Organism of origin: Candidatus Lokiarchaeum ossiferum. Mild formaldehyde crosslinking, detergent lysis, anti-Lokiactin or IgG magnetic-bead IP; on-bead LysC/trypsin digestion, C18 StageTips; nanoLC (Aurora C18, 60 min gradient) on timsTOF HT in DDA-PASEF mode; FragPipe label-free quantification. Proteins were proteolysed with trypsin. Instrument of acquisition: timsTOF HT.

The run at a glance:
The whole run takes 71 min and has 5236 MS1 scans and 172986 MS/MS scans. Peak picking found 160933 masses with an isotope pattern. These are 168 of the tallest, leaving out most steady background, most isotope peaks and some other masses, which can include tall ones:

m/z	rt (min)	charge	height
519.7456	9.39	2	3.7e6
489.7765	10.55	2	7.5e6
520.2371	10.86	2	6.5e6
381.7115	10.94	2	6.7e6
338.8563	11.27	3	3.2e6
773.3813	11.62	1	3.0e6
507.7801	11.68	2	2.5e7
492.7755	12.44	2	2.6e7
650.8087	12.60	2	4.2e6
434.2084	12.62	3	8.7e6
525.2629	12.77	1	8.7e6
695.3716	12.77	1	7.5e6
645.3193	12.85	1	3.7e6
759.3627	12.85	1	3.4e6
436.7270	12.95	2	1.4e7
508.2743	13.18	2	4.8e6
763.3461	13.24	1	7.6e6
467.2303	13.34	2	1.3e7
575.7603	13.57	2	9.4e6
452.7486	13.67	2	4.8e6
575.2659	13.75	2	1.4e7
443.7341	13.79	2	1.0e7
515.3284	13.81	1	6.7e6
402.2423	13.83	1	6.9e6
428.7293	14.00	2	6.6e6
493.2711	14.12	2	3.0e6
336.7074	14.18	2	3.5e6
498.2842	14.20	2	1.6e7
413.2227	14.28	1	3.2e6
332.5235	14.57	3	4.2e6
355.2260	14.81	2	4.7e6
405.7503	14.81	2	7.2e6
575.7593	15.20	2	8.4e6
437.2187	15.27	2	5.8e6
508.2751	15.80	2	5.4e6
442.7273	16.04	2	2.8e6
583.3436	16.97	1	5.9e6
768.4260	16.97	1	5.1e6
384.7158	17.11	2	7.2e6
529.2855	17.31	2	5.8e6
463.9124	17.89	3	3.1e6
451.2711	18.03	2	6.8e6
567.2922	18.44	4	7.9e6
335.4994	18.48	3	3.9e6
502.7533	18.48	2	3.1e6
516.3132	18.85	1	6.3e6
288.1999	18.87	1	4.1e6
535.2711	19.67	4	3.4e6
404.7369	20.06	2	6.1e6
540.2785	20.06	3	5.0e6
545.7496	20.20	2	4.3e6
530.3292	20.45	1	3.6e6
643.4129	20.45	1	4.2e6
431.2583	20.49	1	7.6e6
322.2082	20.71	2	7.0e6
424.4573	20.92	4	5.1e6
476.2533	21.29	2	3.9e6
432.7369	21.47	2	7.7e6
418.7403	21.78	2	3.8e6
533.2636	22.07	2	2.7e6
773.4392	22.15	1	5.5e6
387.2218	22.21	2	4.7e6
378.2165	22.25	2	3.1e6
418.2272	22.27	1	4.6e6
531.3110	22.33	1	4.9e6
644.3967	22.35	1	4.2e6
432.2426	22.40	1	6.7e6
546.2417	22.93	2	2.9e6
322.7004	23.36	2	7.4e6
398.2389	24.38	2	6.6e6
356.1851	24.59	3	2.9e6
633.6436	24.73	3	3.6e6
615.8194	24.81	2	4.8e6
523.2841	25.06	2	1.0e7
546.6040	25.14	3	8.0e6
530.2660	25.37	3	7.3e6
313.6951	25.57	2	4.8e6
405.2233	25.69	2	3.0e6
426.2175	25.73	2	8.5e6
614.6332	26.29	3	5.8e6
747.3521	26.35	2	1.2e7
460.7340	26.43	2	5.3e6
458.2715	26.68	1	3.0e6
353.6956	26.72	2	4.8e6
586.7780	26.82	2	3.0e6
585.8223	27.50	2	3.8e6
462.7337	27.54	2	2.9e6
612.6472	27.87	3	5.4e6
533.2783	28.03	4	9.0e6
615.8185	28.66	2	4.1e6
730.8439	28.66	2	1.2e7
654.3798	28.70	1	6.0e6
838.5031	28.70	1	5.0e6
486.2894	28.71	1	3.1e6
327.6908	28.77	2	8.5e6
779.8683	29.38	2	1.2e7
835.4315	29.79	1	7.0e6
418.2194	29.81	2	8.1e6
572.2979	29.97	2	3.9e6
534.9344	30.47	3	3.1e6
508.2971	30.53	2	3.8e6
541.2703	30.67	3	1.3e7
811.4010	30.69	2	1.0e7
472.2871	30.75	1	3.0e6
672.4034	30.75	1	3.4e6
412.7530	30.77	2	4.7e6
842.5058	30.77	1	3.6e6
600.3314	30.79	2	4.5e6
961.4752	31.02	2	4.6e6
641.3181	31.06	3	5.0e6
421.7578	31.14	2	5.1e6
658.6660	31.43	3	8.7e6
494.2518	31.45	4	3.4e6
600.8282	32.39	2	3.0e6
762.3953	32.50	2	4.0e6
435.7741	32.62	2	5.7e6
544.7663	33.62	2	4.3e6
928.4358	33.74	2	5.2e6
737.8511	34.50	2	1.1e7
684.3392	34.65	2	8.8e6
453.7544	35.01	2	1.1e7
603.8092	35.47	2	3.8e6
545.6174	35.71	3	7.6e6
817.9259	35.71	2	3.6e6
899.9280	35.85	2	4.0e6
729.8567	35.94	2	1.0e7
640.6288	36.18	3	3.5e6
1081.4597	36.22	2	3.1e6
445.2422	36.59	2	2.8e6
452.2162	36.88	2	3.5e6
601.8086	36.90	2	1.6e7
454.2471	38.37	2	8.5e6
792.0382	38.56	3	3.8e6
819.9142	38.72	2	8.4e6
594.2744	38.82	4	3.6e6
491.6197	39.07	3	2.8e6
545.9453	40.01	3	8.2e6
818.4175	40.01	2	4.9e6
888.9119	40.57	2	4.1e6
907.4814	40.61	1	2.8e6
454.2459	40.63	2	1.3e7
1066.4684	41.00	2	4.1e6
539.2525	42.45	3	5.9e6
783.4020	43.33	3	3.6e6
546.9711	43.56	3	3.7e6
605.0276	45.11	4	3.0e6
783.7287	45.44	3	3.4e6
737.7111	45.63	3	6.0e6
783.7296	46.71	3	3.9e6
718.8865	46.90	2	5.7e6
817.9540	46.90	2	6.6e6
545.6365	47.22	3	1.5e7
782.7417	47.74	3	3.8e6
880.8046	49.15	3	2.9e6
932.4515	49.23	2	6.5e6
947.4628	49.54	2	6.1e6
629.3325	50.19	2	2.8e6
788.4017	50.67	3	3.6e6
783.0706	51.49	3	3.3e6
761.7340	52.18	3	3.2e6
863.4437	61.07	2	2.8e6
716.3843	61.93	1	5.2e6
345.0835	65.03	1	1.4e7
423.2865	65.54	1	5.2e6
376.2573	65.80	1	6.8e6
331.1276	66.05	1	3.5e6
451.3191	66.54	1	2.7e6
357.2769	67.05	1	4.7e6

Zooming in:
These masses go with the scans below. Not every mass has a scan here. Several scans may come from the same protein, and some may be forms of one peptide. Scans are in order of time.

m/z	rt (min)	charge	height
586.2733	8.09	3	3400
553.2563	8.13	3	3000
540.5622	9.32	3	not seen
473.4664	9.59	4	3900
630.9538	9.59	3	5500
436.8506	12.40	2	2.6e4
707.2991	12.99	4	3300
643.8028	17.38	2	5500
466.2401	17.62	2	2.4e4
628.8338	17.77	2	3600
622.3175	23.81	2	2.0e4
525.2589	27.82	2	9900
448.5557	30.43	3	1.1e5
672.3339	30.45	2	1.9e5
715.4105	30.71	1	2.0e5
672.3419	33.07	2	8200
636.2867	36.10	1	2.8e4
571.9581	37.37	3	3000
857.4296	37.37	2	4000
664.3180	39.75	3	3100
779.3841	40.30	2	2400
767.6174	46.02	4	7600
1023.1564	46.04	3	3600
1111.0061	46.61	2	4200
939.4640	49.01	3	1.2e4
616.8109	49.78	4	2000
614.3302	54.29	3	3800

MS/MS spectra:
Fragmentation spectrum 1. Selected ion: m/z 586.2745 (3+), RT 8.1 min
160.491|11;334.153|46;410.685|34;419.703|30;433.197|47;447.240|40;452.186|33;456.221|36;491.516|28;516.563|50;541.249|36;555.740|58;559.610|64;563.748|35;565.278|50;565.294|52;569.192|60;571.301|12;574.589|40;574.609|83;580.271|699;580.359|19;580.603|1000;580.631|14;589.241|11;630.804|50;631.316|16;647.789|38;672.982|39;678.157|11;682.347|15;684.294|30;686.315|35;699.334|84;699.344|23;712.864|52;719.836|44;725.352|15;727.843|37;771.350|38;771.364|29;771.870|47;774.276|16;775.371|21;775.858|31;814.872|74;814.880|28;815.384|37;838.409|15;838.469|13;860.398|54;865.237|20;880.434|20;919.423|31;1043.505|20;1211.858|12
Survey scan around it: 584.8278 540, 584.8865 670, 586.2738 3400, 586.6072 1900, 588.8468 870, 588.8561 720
Ions assigned: 631.316 y6, 775.371 y8, 919.423 y10, 630.804 y13^2+, 699.334 y14^2+, 727.843 y15^2+, 771.364 y16^2+, 814.880 y17^2+, 419.703 b8^2+, 563.748 b12^2+, 647.789 b14-NH3^2+, 580.271 parent-H2O^3+, 580.603 parent-NH3^3+, 771.870 y16^2+ isotope, 815.384 y17^2+ isotope
Candidates:
- QSSGHGRQGSGSGQSPSR (0.90)

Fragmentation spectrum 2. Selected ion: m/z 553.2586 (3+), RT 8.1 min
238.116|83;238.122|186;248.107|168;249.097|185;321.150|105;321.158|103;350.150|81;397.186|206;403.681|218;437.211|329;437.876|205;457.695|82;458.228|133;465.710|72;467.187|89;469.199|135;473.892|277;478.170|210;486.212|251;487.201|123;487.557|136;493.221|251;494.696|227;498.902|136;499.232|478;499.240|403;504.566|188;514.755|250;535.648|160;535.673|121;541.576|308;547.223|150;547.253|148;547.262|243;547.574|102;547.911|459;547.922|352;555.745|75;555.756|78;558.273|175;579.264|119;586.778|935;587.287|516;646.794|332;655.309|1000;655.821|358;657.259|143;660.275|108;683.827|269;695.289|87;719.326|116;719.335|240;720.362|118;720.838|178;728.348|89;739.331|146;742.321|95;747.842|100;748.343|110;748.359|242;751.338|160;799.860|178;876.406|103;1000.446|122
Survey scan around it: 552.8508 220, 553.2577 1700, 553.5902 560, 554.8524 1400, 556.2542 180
Ions assigned: 728.348 y7, 514.755 y10^2+, 558.273 y11^2+, 586.778 y12^2+, 655.309 y13^2+, 719.335 y14^2+, 747.842 y15^2+, 498.902 y15^3+, 486.212 b4, 465.710 b9^2+, 742.321 b15^2+, 646.794 y13-NH3^2+, 739.331 y15-NH3^2+, 321.158 a3, 547.253 parent-H2O^3+, 547.574 parent-NH3^3+, 748.343 y15^2+ isotope
Candidates:
- YGQHGSGSRQSSGHGR (0.99)

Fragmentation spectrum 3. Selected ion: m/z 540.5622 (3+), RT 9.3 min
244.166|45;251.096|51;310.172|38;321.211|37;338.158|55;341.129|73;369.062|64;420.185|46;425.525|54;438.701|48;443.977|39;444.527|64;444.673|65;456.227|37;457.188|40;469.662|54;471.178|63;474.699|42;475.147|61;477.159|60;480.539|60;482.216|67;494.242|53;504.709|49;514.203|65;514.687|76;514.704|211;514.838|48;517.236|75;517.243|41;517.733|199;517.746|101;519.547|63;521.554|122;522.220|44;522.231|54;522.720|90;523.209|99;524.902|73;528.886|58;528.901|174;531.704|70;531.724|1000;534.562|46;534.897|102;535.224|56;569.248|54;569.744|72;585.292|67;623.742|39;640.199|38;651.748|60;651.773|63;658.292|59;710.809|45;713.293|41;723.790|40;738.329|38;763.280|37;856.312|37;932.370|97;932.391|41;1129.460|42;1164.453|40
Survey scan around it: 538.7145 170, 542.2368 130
Ions assigned: 456.227 y4, 438.701 y7^2+, 482.216 y8^2+, 569.248 y10^2+, 521.554 y15^3+, 1164.453 b12, 534.562 parent-H2O^3+
Candidates:
- GSGSGHSSSYEQHGSR (0.65)

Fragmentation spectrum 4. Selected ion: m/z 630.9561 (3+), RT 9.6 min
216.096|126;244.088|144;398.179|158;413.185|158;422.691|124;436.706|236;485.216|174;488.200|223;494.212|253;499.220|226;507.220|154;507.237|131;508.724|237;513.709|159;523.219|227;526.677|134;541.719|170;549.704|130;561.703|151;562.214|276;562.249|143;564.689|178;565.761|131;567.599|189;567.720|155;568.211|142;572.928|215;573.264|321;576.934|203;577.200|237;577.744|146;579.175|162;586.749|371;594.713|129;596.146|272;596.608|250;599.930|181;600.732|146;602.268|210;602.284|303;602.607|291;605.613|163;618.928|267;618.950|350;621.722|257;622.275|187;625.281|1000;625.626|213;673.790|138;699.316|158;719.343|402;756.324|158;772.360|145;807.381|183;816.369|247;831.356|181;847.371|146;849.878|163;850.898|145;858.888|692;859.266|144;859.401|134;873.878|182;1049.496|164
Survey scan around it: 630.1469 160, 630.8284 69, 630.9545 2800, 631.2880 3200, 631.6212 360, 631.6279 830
Ions assigned: 719.343 y7, 858.888 y18^2+, 572.928 y18^3+, 562.249 b6, 699.316 b7, 756.324 b8, 494.212 b11^2+, 586.749 b13^2+, 673.790 b15^2+, 849.878 y18-H2O^2+, 244.088 b3-H2O, 413.185 b9-H2O^2+, 485.216 b11-H2O^2+, 513.709 b12-H2O^2+, 577.744 b13-H2O^2+, 625.281 parent-NH3^3+, 573.264 y18^3+ isotope
Candidates:
- SSSSGRHGSGSGQSSGFGHK (0.90)

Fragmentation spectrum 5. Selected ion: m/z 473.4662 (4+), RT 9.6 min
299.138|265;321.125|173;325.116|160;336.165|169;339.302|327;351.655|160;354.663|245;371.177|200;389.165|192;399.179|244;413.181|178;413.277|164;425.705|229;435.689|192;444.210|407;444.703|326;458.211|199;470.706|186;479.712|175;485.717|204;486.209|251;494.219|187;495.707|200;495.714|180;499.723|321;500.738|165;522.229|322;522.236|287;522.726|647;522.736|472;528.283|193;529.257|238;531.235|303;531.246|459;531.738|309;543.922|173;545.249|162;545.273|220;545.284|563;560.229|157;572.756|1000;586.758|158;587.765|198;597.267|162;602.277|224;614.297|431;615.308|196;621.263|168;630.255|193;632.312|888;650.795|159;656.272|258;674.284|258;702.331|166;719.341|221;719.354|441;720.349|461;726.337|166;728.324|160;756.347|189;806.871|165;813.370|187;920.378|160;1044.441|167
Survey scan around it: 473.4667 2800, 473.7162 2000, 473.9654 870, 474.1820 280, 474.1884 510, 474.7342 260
The same neutral mass as scan 4, at another charge and at about the same time. Recurring here: scan 4's b11^2+, b13^2+ and y7.
Ions assigned: 545.284 y5, 632.312 y6, 719.341 y7, 543.922 y17^3+, 756.347 b8, 494.219 b11^2+, 1044.441 b12, 522.726 b12^2+, 586.758 b13^2+, 614.297 y6-H2O, 702.331 y7-NH3, 444.210 y9-NH3^2+, 587.765 y13-H2O^2+, 806.871 y17-NH3^2+, 413.181 b9-H2O^2+, 621.263 b14-H2O^2+, 399.179 GFGH internal
Candidates:
- SSSSGRHGSGSGQSSGFGHK (0.90)

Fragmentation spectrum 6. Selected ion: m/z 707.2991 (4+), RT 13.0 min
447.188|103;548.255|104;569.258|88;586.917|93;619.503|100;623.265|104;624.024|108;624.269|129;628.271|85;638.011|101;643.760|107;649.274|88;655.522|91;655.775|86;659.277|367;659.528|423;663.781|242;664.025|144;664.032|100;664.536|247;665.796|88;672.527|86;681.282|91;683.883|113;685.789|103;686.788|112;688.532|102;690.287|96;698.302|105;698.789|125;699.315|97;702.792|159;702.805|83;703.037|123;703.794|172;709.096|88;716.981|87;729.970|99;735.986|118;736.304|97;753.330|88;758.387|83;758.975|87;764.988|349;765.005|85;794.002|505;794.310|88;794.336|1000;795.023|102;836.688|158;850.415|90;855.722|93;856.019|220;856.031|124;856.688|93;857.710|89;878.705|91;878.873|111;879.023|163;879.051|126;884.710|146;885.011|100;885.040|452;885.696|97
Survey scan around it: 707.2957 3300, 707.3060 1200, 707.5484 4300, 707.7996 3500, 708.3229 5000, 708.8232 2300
Ions assigned: 569.258 y10^2+, 878.873 y17^2+, 716.981 y20^3+, 735.986 y21^3+, 764.988 y22^3+, 794.002 y23^3+, 884.710 y26^3+, 447.188 b5, 836.688 b25^3+, 702.792 parent-H2O^4+, 703.037 parent-NH3^4+, 794.336 y23^3+ isotope, 885.040 y26^3+ isotope
Candidates:
- SSSGQSSGYTQHGSGSGHSSSYEQHGSR (0.90)

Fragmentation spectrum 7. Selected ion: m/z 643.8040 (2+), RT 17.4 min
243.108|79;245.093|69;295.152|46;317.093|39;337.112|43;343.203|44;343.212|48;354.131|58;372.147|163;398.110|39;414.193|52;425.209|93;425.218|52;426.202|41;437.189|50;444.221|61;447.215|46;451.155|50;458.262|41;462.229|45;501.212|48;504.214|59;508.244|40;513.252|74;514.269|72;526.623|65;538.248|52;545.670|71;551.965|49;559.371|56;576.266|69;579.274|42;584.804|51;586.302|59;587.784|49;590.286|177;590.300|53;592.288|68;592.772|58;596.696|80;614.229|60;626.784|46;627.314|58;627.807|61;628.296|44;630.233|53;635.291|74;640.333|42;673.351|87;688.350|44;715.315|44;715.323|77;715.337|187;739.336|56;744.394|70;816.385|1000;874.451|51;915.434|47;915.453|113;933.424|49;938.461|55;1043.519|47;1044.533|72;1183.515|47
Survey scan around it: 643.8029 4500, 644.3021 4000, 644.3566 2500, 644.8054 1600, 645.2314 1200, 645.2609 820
Ions assigned: 343.212 y3, 586.302 y5, 715.337 y6, 816.385 y7, 915.453 y8, 1043.519 y9, 579.274 y10^2+, 372.147 b3, 513.252 y9-H2O^2+, 635.291 parent-NH3^2+
Candidates:
- ENQVTEENAPR (0.99)

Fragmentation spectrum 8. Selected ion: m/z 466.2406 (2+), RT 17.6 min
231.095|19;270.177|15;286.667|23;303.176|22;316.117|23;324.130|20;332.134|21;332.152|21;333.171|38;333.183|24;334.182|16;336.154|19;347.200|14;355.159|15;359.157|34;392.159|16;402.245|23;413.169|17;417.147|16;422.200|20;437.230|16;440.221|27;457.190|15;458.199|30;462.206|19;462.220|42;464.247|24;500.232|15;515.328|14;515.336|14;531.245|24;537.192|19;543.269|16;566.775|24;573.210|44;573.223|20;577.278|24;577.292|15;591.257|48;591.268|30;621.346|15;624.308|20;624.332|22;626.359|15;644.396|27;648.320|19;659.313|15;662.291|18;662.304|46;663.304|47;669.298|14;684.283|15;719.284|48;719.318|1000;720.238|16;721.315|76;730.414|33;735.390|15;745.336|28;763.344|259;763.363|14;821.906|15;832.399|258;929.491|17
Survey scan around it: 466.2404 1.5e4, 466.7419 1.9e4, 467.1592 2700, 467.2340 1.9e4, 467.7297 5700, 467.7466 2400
Ions assigned: 333.171 y3, 462.220 y4, 591.257 y5, 662.304 y6, 719.318 y7, 832.399 y8, 270.177 b3
Candidates:
- VIGAEEADK (0.99)

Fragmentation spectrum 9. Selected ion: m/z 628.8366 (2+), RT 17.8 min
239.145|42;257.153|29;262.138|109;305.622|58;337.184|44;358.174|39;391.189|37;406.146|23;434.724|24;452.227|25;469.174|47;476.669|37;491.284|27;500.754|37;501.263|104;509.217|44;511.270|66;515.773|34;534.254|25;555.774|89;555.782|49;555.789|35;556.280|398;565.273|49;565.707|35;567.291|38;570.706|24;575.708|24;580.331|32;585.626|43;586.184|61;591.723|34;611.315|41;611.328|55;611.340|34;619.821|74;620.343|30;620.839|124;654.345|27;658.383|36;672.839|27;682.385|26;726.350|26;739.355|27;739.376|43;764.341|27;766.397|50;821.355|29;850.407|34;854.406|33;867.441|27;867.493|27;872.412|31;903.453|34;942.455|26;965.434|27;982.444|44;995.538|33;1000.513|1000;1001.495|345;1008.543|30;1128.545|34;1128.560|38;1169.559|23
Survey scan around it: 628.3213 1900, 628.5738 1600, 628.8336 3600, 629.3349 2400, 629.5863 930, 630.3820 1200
Ions assigned: 262.138 y2, 391.189 y3, 766.397 y6, 903.453 y7, 452.227 y7^2+, 1000.513 y8, 500.754 y8^2+, 1128.560 y9, 654.345 b5, 995.538 b8, 555.782 b9^2+, 556.280 y9-NH3^2+, 337.184 b3-NH3, 619.821 parent-H2O^2+, 739.376 PHYIVE internal
Candidates:
- KQPHYIVEDK (0.99)

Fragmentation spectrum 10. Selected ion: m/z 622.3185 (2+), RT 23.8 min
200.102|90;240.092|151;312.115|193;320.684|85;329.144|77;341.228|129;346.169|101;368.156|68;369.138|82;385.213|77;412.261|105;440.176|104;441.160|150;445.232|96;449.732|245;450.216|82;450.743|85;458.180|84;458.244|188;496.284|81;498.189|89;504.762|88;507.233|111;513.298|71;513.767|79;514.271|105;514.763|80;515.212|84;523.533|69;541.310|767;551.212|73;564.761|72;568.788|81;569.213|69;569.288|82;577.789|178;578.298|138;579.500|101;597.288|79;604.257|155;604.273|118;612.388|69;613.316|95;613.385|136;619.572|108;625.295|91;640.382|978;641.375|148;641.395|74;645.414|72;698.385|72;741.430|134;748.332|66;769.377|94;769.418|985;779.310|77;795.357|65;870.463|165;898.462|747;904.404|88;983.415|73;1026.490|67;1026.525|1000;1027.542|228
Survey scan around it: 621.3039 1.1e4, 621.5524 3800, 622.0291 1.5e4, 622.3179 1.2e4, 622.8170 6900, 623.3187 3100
Ions assigned: 346.169 y3, 604.257 y5, 341.228 b3, 412.261 b4, 541.310 b5, 640.382 b6, 769.418 b7, 385.213 b7^2+, 898.462 b8, 449.732 b8^2+, 1026.525 b9, 513.767 b9^2+, 577.789 b10^2+, 200.102 y2-H2O, 329.144 y3-NH3, 458.180 y4-NH3, 504.762 b9-H2O^2+, 568.788 b10-H2O^2+, 569.288 b10-NH3^2+, 870.463 a8, 613.316 parent-H2O^2+, 515.212 EEQQ internal
Candidates:
- RAIAEVEEQQA (0.99)

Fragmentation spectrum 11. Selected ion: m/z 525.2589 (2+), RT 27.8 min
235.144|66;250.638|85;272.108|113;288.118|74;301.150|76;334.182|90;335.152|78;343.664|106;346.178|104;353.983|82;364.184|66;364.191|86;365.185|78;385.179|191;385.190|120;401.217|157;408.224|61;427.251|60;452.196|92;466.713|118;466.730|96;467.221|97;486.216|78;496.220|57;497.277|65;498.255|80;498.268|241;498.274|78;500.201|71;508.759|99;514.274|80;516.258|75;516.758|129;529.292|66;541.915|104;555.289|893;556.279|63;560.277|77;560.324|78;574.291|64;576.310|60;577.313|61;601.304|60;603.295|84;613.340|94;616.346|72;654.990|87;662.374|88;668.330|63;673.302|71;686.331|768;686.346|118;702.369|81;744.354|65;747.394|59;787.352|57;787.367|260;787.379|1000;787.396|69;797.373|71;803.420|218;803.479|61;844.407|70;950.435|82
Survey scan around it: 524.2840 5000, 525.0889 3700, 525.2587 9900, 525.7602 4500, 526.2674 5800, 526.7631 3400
Ions assigned: 401.217 y3, 498.268 y4, 555.289 y5, 686.331 y6, 343.664 y6^2+, 787.379 y7, 950.435 y8, 364.184 b3, 668.330 y6-H2O, 335.152 y6-NH3^2+, 385.190 y7-H2O^2+, 466.713 y8-H2O^2+, 346.178 b3-H2O, 235.144 a2, 516.258 parent-H2O^2+
Candidates:
- VYTMGPPRE (0.99)

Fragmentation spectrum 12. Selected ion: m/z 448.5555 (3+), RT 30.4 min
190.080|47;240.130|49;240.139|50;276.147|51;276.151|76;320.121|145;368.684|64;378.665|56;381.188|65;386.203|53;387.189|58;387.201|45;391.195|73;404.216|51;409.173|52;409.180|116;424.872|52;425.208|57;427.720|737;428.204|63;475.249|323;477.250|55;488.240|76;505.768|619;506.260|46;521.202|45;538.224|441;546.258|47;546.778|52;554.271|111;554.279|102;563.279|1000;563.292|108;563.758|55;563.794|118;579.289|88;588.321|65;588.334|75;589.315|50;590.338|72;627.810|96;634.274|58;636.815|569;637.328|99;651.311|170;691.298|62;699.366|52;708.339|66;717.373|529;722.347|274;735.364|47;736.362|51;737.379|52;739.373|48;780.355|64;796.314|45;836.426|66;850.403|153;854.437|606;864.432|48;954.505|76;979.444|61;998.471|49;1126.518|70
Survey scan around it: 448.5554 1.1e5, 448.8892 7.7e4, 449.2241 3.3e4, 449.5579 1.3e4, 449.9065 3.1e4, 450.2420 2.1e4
Ions assigned: 276.151 y2, 404.216 y3, 475.249 y4, 588.334 y5, 717.373 y6, 854.437 y7, 427.720 y7^2+, 477.250 y8^2+, 505.768 y9^2+, 563.279 y10^2+, 636.815 y11^2+, 378.665 b7^2+, 386.203 y3-H2O, 387.189 y3-NH3, 699.366 y6-H2O, 836.426 y7-H2O, 554.279 y10-H2O^2+, 627.810 y11-H2O^2+, 320.121 FDG internal, 409.180 DGVH internal
Candidates:
- AFDGVHELAQEK (0.99)

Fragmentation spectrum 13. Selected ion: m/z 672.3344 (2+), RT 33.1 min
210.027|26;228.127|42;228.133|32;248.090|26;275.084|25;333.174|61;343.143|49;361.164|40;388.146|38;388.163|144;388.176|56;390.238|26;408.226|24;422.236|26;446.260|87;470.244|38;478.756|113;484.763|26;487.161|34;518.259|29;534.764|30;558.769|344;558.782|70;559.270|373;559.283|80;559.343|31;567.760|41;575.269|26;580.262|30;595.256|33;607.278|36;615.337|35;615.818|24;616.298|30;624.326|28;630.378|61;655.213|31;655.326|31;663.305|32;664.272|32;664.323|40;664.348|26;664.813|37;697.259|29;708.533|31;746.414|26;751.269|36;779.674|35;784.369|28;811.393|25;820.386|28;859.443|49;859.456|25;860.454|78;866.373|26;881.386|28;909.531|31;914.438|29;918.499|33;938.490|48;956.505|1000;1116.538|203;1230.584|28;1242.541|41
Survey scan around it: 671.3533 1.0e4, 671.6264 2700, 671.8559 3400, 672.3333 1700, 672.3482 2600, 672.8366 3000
Ions assigned: 333.174 y3, 446.260 y4, 559.343 y5, 630.378 y6, 859.456 y8, 956.505 y9, 478.756 y9^2+, 1116.538 y10, 558.769 y10^2+, 1230.584 y11, 228.133 b2, 388.163 b3, 938.490 y9-H2O, 470.244 y9-NH3^2+, 607.278 y11-NH3^2+, 697.259 b6-NH3, 881.386 b8-NH3, 487.161 C[Carbamidomethyl]PND internal, 559.270 y10^2+ isotope
Candidates:
- LNC[Carbamidomethyl]PNDAILGEK (0.99)

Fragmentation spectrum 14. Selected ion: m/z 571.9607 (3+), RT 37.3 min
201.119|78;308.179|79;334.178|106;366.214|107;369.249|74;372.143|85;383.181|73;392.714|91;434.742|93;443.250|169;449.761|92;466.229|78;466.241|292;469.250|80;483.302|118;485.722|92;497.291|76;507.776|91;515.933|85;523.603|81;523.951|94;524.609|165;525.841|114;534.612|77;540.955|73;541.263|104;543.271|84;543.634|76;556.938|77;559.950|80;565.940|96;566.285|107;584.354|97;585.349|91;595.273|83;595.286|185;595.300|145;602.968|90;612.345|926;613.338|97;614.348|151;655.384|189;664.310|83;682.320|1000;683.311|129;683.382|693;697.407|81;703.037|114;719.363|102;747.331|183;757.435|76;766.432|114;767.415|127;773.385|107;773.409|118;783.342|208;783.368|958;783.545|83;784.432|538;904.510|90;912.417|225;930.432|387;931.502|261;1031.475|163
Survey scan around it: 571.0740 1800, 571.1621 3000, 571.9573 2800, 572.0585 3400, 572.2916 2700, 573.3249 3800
Ions assigned: 466.241 y4, 595.286 y5, 682.320 y6, 783.368 y7, 930.432 y8, 1031.475 y9, 483.302 b4, 612.345 b5, 683.382 b6, 784.432 b7, 392.714 b7^2+, 931.502 b8, 664.310 y6-H2O, 383.181 y7-H2O^2+, 912.417 y8-H2O, 766.432 b7-H2O, 767.415 b7-NH3, 507.776 b9-H2O^2+, 584.354 a5, 655.384 a6, 566.285 parent-NH3^3+
Candidates:
- RLVNEATFTSESGFR (0.99)

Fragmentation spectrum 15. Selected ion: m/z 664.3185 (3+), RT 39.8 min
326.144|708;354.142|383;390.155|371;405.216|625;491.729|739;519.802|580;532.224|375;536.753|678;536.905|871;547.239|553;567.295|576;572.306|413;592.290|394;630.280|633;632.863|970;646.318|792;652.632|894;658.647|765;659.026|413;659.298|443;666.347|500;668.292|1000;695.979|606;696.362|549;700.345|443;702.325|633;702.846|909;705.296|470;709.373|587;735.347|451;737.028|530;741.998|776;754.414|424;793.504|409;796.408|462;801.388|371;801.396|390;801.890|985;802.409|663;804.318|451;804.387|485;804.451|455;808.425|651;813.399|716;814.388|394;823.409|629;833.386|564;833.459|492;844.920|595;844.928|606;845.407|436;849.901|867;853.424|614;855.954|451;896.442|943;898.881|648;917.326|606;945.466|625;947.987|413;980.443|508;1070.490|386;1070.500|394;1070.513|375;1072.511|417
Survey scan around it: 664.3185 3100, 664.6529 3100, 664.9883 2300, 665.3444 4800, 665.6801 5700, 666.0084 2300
Ions assigned: no assignments
Candidates: not identified

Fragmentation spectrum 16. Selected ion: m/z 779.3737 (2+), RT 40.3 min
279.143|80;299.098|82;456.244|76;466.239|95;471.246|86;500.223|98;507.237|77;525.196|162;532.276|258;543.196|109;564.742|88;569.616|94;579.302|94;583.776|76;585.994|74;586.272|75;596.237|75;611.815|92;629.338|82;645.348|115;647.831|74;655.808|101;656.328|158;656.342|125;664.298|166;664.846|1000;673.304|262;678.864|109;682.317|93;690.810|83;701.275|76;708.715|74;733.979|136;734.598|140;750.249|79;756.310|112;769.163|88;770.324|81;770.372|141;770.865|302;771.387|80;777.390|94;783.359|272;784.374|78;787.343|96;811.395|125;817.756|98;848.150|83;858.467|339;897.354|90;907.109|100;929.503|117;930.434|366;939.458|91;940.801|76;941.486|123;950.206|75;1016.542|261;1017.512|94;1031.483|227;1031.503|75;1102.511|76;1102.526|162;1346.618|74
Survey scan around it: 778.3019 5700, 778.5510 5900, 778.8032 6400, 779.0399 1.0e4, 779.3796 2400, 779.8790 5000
Relative to scan 14, this peptide measures about 156.13 Da lighter. Recurring here: that scan's y4, y6, y7, y8 and y9.
Ions assigned: 466.239 y4, 682.317 y6, 783.359 y7, 930.434 y8, 1031.483 y9, 1102.511 y10, 673.304 y12^2+, 456.244 b4, 664.298 y6-H2O, 507.237 y9-H2O^2+, 770.372 parent-H2O^2+, 770.865 parent-NH3^2+
Candidates:
- LVNEATFTSESGFR (0.99)
Likely interfering peptide: DDPSQSANVLGEAQK, charge 2, m/z 779.87; its peaks: 701.275 b7, 858.467 y8, 929.503 y9, 1016.542 y10

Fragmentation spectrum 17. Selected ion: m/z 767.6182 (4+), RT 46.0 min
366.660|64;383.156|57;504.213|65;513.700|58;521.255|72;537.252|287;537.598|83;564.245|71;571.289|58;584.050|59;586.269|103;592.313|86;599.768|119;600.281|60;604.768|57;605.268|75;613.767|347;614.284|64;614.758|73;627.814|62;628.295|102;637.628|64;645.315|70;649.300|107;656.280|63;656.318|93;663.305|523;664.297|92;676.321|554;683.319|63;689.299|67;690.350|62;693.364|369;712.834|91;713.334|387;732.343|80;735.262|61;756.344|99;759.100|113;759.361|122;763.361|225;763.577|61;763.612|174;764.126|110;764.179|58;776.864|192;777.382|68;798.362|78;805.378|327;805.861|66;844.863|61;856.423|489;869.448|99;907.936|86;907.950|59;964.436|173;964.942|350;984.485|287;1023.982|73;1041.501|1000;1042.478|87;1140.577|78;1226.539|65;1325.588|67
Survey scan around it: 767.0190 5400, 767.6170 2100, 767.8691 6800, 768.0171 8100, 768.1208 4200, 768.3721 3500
Ions assigned: 592.313 y5, 693.364 y6, 856.423 y7, 984.485 y8, 1041.501 y9, 521.255 y9^2+, 1140.577 y10, 627.814 y11^2+, 656.318 y12^2+, 383.156 b3, 513.700 b8^2+, 564.245 b9^2+, 1226.539 b10, 613.767 b10^2+, 1325.588 b11, 663.305 b11^2+, 712.834 b12^2+, 776.864 b13^2+, 805.378 b14^2+, 537.252 b14^3+, 586.269 b15^3+, 964.436 b17^2+, 676.321 b18^3+, 1042.478 b19^2+, 604.768 b10-H2O^2+, 763.361 parent-NH3^4+, 605.268 b10-H2O^2+ isotope, 763.612 parent-NH3^4+ isotope, 964.942 b17^2+ isotope
Candidates:
- HNMKPEEC[Carbamidomethyl]TVVVQGFGNVGQYTC[Carbamidomethyl]LTAK (0.99)

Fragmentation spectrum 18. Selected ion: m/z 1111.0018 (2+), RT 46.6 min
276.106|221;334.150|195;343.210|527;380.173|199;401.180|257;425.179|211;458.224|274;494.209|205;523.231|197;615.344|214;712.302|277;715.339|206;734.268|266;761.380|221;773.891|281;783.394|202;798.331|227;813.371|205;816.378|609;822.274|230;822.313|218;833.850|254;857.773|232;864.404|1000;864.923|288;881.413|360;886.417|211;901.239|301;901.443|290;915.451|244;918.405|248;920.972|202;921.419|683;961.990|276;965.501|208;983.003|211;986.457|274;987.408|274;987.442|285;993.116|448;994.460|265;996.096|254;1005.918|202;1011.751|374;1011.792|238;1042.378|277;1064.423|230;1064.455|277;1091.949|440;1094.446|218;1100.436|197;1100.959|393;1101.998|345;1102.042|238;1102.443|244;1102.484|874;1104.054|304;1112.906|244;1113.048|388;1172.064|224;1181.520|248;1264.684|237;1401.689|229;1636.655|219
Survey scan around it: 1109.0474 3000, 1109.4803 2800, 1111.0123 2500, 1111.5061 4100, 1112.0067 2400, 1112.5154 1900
Relative to scan 7, this peptide measures about 934.40 Da heavier. Shared peaks include scan 7's y3, y6, y7 and y8.
Ions assigned: 343.210 y3, 715.339 y6, 816.378 y7, 915.451 y8, 864.404 y15^2+, 921.419 y16^2+, 494.209 b4, 822.313 b7, 1064.455 b9, 734.268 b6-NH3, 1101.998 parent-H2O^2+, 1102.484 parent-NH3^2+, 458.224 QVTE internal
Candidates:
- TFMNPC[Carbamidomethyl]ALENQVTEENAPR (0.70)

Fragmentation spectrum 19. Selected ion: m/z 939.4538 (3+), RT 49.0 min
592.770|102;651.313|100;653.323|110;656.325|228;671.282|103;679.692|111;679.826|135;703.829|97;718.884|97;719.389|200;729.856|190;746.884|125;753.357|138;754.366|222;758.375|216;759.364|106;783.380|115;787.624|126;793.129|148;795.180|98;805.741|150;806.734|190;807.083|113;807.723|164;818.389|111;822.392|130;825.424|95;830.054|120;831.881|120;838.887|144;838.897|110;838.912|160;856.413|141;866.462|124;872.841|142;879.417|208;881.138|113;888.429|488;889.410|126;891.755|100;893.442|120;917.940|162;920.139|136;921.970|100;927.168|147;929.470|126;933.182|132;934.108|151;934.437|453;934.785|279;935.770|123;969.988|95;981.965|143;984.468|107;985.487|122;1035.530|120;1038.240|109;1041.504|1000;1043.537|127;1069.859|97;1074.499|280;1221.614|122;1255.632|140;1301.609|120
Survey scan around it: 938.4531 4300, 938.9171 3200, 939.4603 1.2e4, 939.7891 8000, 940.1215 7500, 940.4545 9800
Compared with scan 17, this peptide measures about 251.10 Da lighter. Shared peaks include that scan's y7, y8, y9 and y12^2+. Shifted by that mass, divided by the ion's charge: scan 17's b11 to 1074.499 (b9 here), b13^2+ to 651.313 (b11^2+ here), b14^2+ to 679.826 (b12^2+ here), b17^2+ to 838.887 (b15^2+ here).
Ions assigned: 856.413 y7, 984.468 y8, 1041.504 y9, 656.325 y12^2+, 729.856 y13^2+, 758.375 y14^2+, 822.392 y15^2+, 1074.499 b9, 1301.609 b11, 651.313 b11^2+, 679.826 b12^2+, 753.357 b13^2+, 838.887 b15^2+, 888.429 b16^2+, 879.417 b16-H2O^2+
Candidates:
- MKPEEC[Carbamidomethyl]TVVVQGFGNVGQYTC[Carbamidomethyl]LTAK (0.90)

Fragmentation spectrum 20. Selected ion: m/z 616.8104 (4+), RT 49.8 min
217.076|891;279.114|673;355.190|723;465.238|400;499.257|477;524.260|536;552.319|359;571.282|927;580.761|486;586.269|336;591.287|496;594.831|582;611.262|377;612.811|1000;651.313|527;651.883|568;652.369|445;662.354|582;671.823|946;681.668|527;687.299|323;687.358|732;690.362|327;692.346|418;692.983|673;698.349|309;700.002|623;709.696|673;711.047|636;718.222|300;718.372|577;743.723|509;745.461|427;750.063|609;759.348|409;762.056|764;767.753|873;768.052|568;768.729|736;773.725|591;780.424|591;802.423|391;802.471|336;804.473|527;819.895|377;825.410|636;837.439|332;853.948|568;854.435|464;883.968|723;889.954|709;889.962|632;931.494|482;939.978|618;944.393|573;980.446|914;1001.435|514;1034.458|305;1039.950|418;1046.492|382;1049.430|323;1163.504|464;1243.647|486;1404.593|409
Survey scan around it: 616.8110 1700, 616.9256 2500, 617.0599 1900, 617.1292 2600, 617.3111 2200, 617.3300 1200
Ions assigned: 802.471 y7, 931.494 y8, 594.831 y10^2+, 780.424 y13^2+, 853.948 y14^2+, 939.978 y16^2+, 586.269 b5, 687.299 b6, 1034.458 b9, 1163.504 b10, 1046.492 b18^2+
Candidates:
- YGDLHTAFEEIKEEGKDELLK (0.90)

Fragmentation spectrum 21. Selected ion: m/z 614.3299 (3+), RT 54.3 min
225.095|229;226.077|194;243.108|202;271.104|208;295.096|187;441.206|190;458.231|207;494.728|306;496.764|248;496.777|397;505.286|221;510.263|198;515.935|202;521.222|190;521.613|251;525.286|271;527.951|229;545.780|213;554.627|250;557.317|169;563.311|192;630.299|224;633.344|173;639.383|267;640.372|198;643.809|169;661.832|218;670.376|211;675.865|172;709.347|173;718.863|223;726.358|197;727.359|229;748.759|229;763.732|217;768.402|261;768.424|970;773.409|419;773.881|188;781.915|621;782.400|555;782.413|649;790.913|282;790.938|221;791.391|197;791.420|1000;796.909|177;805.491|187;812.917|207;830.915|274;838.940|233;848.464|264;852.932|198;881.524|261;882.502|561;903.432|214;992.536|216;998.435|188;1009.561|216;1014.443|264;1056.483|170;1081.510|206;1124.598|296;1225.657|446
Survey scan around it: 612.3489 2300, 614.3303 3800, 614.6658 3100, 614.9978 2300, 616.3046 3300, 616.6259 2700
Ions assigned: 639.383 y5, 768.424 y6, 881.524 y7, 1009.561 y8, 505.286 y8^2+, 1124.598 y9, 1225.657 y10, 790.913 y13^2+, 791.391 b13^2+, 992.536 y8-NH3, 496.777 y8-NH3^2+, 781.915 y13-H2O^2+, 726.358 b12-NH3^2+, 782.400 b13-H2O^2+, 838.940 b14-H2O^2+, 782.413 y13-H2O^2+ isotope
Candidates:
- FIQNLTDQLEEHLIK (0.99)

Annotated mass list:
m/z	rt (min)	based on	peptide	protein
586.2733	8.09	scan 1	QSSGHGRQGSGSGQSPSR	HRNR of Homo sapiens, a contaminant
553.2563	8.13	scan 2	YGQHGSGSRQSSGHGR	HRNR of Homo sapiens, a contaminant
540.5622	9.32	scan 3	GSGSGHSSSYEQHGSR (uncertain)	HRNR of Homo sapiens, a contaminant, if the peptide is right
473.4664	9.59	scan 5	SSSSGRHGSGSGQSSGFGHK	HRNR of Homo sapiens, a contaminant
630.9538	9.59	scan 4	SSSSGRHGSGSGQSSGFGHK	HRNR of Homo sapiens, a contaminant
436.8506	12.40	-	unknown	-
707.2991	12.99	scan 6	SSSGQSSGYTQHGSGSGHSSSYEQHGSR	HRNR of Homo sapiens, a contaminant
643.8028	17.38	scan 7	ENQVTEENAPR	Glutamate dehydrogenase (A0ABY6HZ48)
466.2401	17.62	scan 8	VIGAEEADK	3-hydroxypropionyl-coenzyme A dehydratase (A0ABY6HRF2)
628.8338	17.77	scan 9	KQPHYIVEDK	4Fe-4S ferredoxin-type domain-containing protein (A0ABY6HN34)
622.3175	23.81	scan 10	RAIAEVEEQQA	Uncharacterized protein (A0ABY6HNR3)
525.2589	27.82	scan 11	VYTMGPPRE	-
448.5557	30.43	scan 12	AFDGVHELAQEK	Glutamate dehydrogenase (A0ABY6HZ48)
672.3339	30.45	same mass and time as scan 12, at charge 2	AFDGVHELAQEK	Glutamate dehydrogenase (A0ABY6HZ48)
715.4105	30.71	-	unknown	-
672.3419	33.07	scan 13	LNC[Carbamidomethyl]PNDAILGEK	4Fe-4S ferredoxin-type domain-containing protein (A0ABY6HN34)
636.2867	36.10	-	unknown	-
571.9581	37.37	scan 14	RLVNEATFTSESGFR	3-hydroxypropionyl-coenzyme A dehydratase (A0ABY6HRF2)
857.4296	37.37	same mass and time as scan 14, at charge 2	RLVNEATFTSESGFR	3-hydroxypropionyl-coenzyme A dehydratase (A0ABY6HRF2)
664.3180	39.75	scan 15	unknown	-
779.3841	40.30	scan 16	LVNEATFTSESGFR	3-hydroxypropionyl-coenzyme A dehydratase (A0ABY6HRF2)
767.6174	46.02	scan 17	HNMKPEEC[Carbamidomethyl]TVVVQGFGNVGQYTC[Carbamidomethyl]LTAK	Glutamate dehydrogenase (A0ABY6HZ48)
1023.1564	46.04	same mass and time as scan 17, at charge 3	HNMKPEEC[Carbamidomethyl]TVVVQGFGNVGQYTC[Carbamidomethyl]LTAK	Glutamate dehydrogenase (A0ABY6HZ48)
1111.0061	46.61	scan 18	TFMNPC[Carbamidomethyl]ALENQVTEENAPR (uncertain)	Glutamate dehydrogenase (A0ABY6HZ48), if the peptide is right
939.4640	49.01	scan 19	MKPEEC[Carbamidomethyl]TVVVQGFGNVGQYTC[Carbamidomethyl]LTAK	Glutamate dehydrogenase (A0ABY6HZ48)
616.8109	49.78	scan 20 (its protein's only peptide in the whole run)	YGDLHTAFEEIKEEGKDELLK	Translation initiation factor 2 subunit alpha (A0ABY6HP23) (rests on one peptide)
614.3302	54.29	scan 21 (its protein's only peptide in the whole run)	FIQNLTDQLEEHLIK	Uncharacterized protein (A0ABY6HSR5) (rests on one peptide)

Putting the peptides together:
- Scans 1, 2, 4, 5 and 6: 4 peptides of Hornerin (HRNR, Q86YZ3, Homo sapiens), a common contaminant. These scans cover residues 916-963, 1219-1234 and 1698-1715 of its 2850 residues. Scan 3 may belong here too.
- Scans 7, 12, 17 and 19: 4 peptides of Glutamate dehydrogenase (NEF87_004432, A0ABY6HZ48). These scans cover residues 205-231, 298-308 and 380-391 of its 418 residues. Scan 18 may belong here too.
- Scans 8, 14 and 16: 3 peptides of 3-hydroxypropionyl-coenzyme A dehydratase (NEF87_002373, A0ABY6HRF2). These scans cover residues 168-176 and 213-227 of its 271 residues.
- Scans 9 and 13: 2 peptides of 4Fe-4S ferredoxin-type domain-containing protein (NEF87_001208, A0ABY6HN34). These scans cover residues 602-623 of its 642 residues.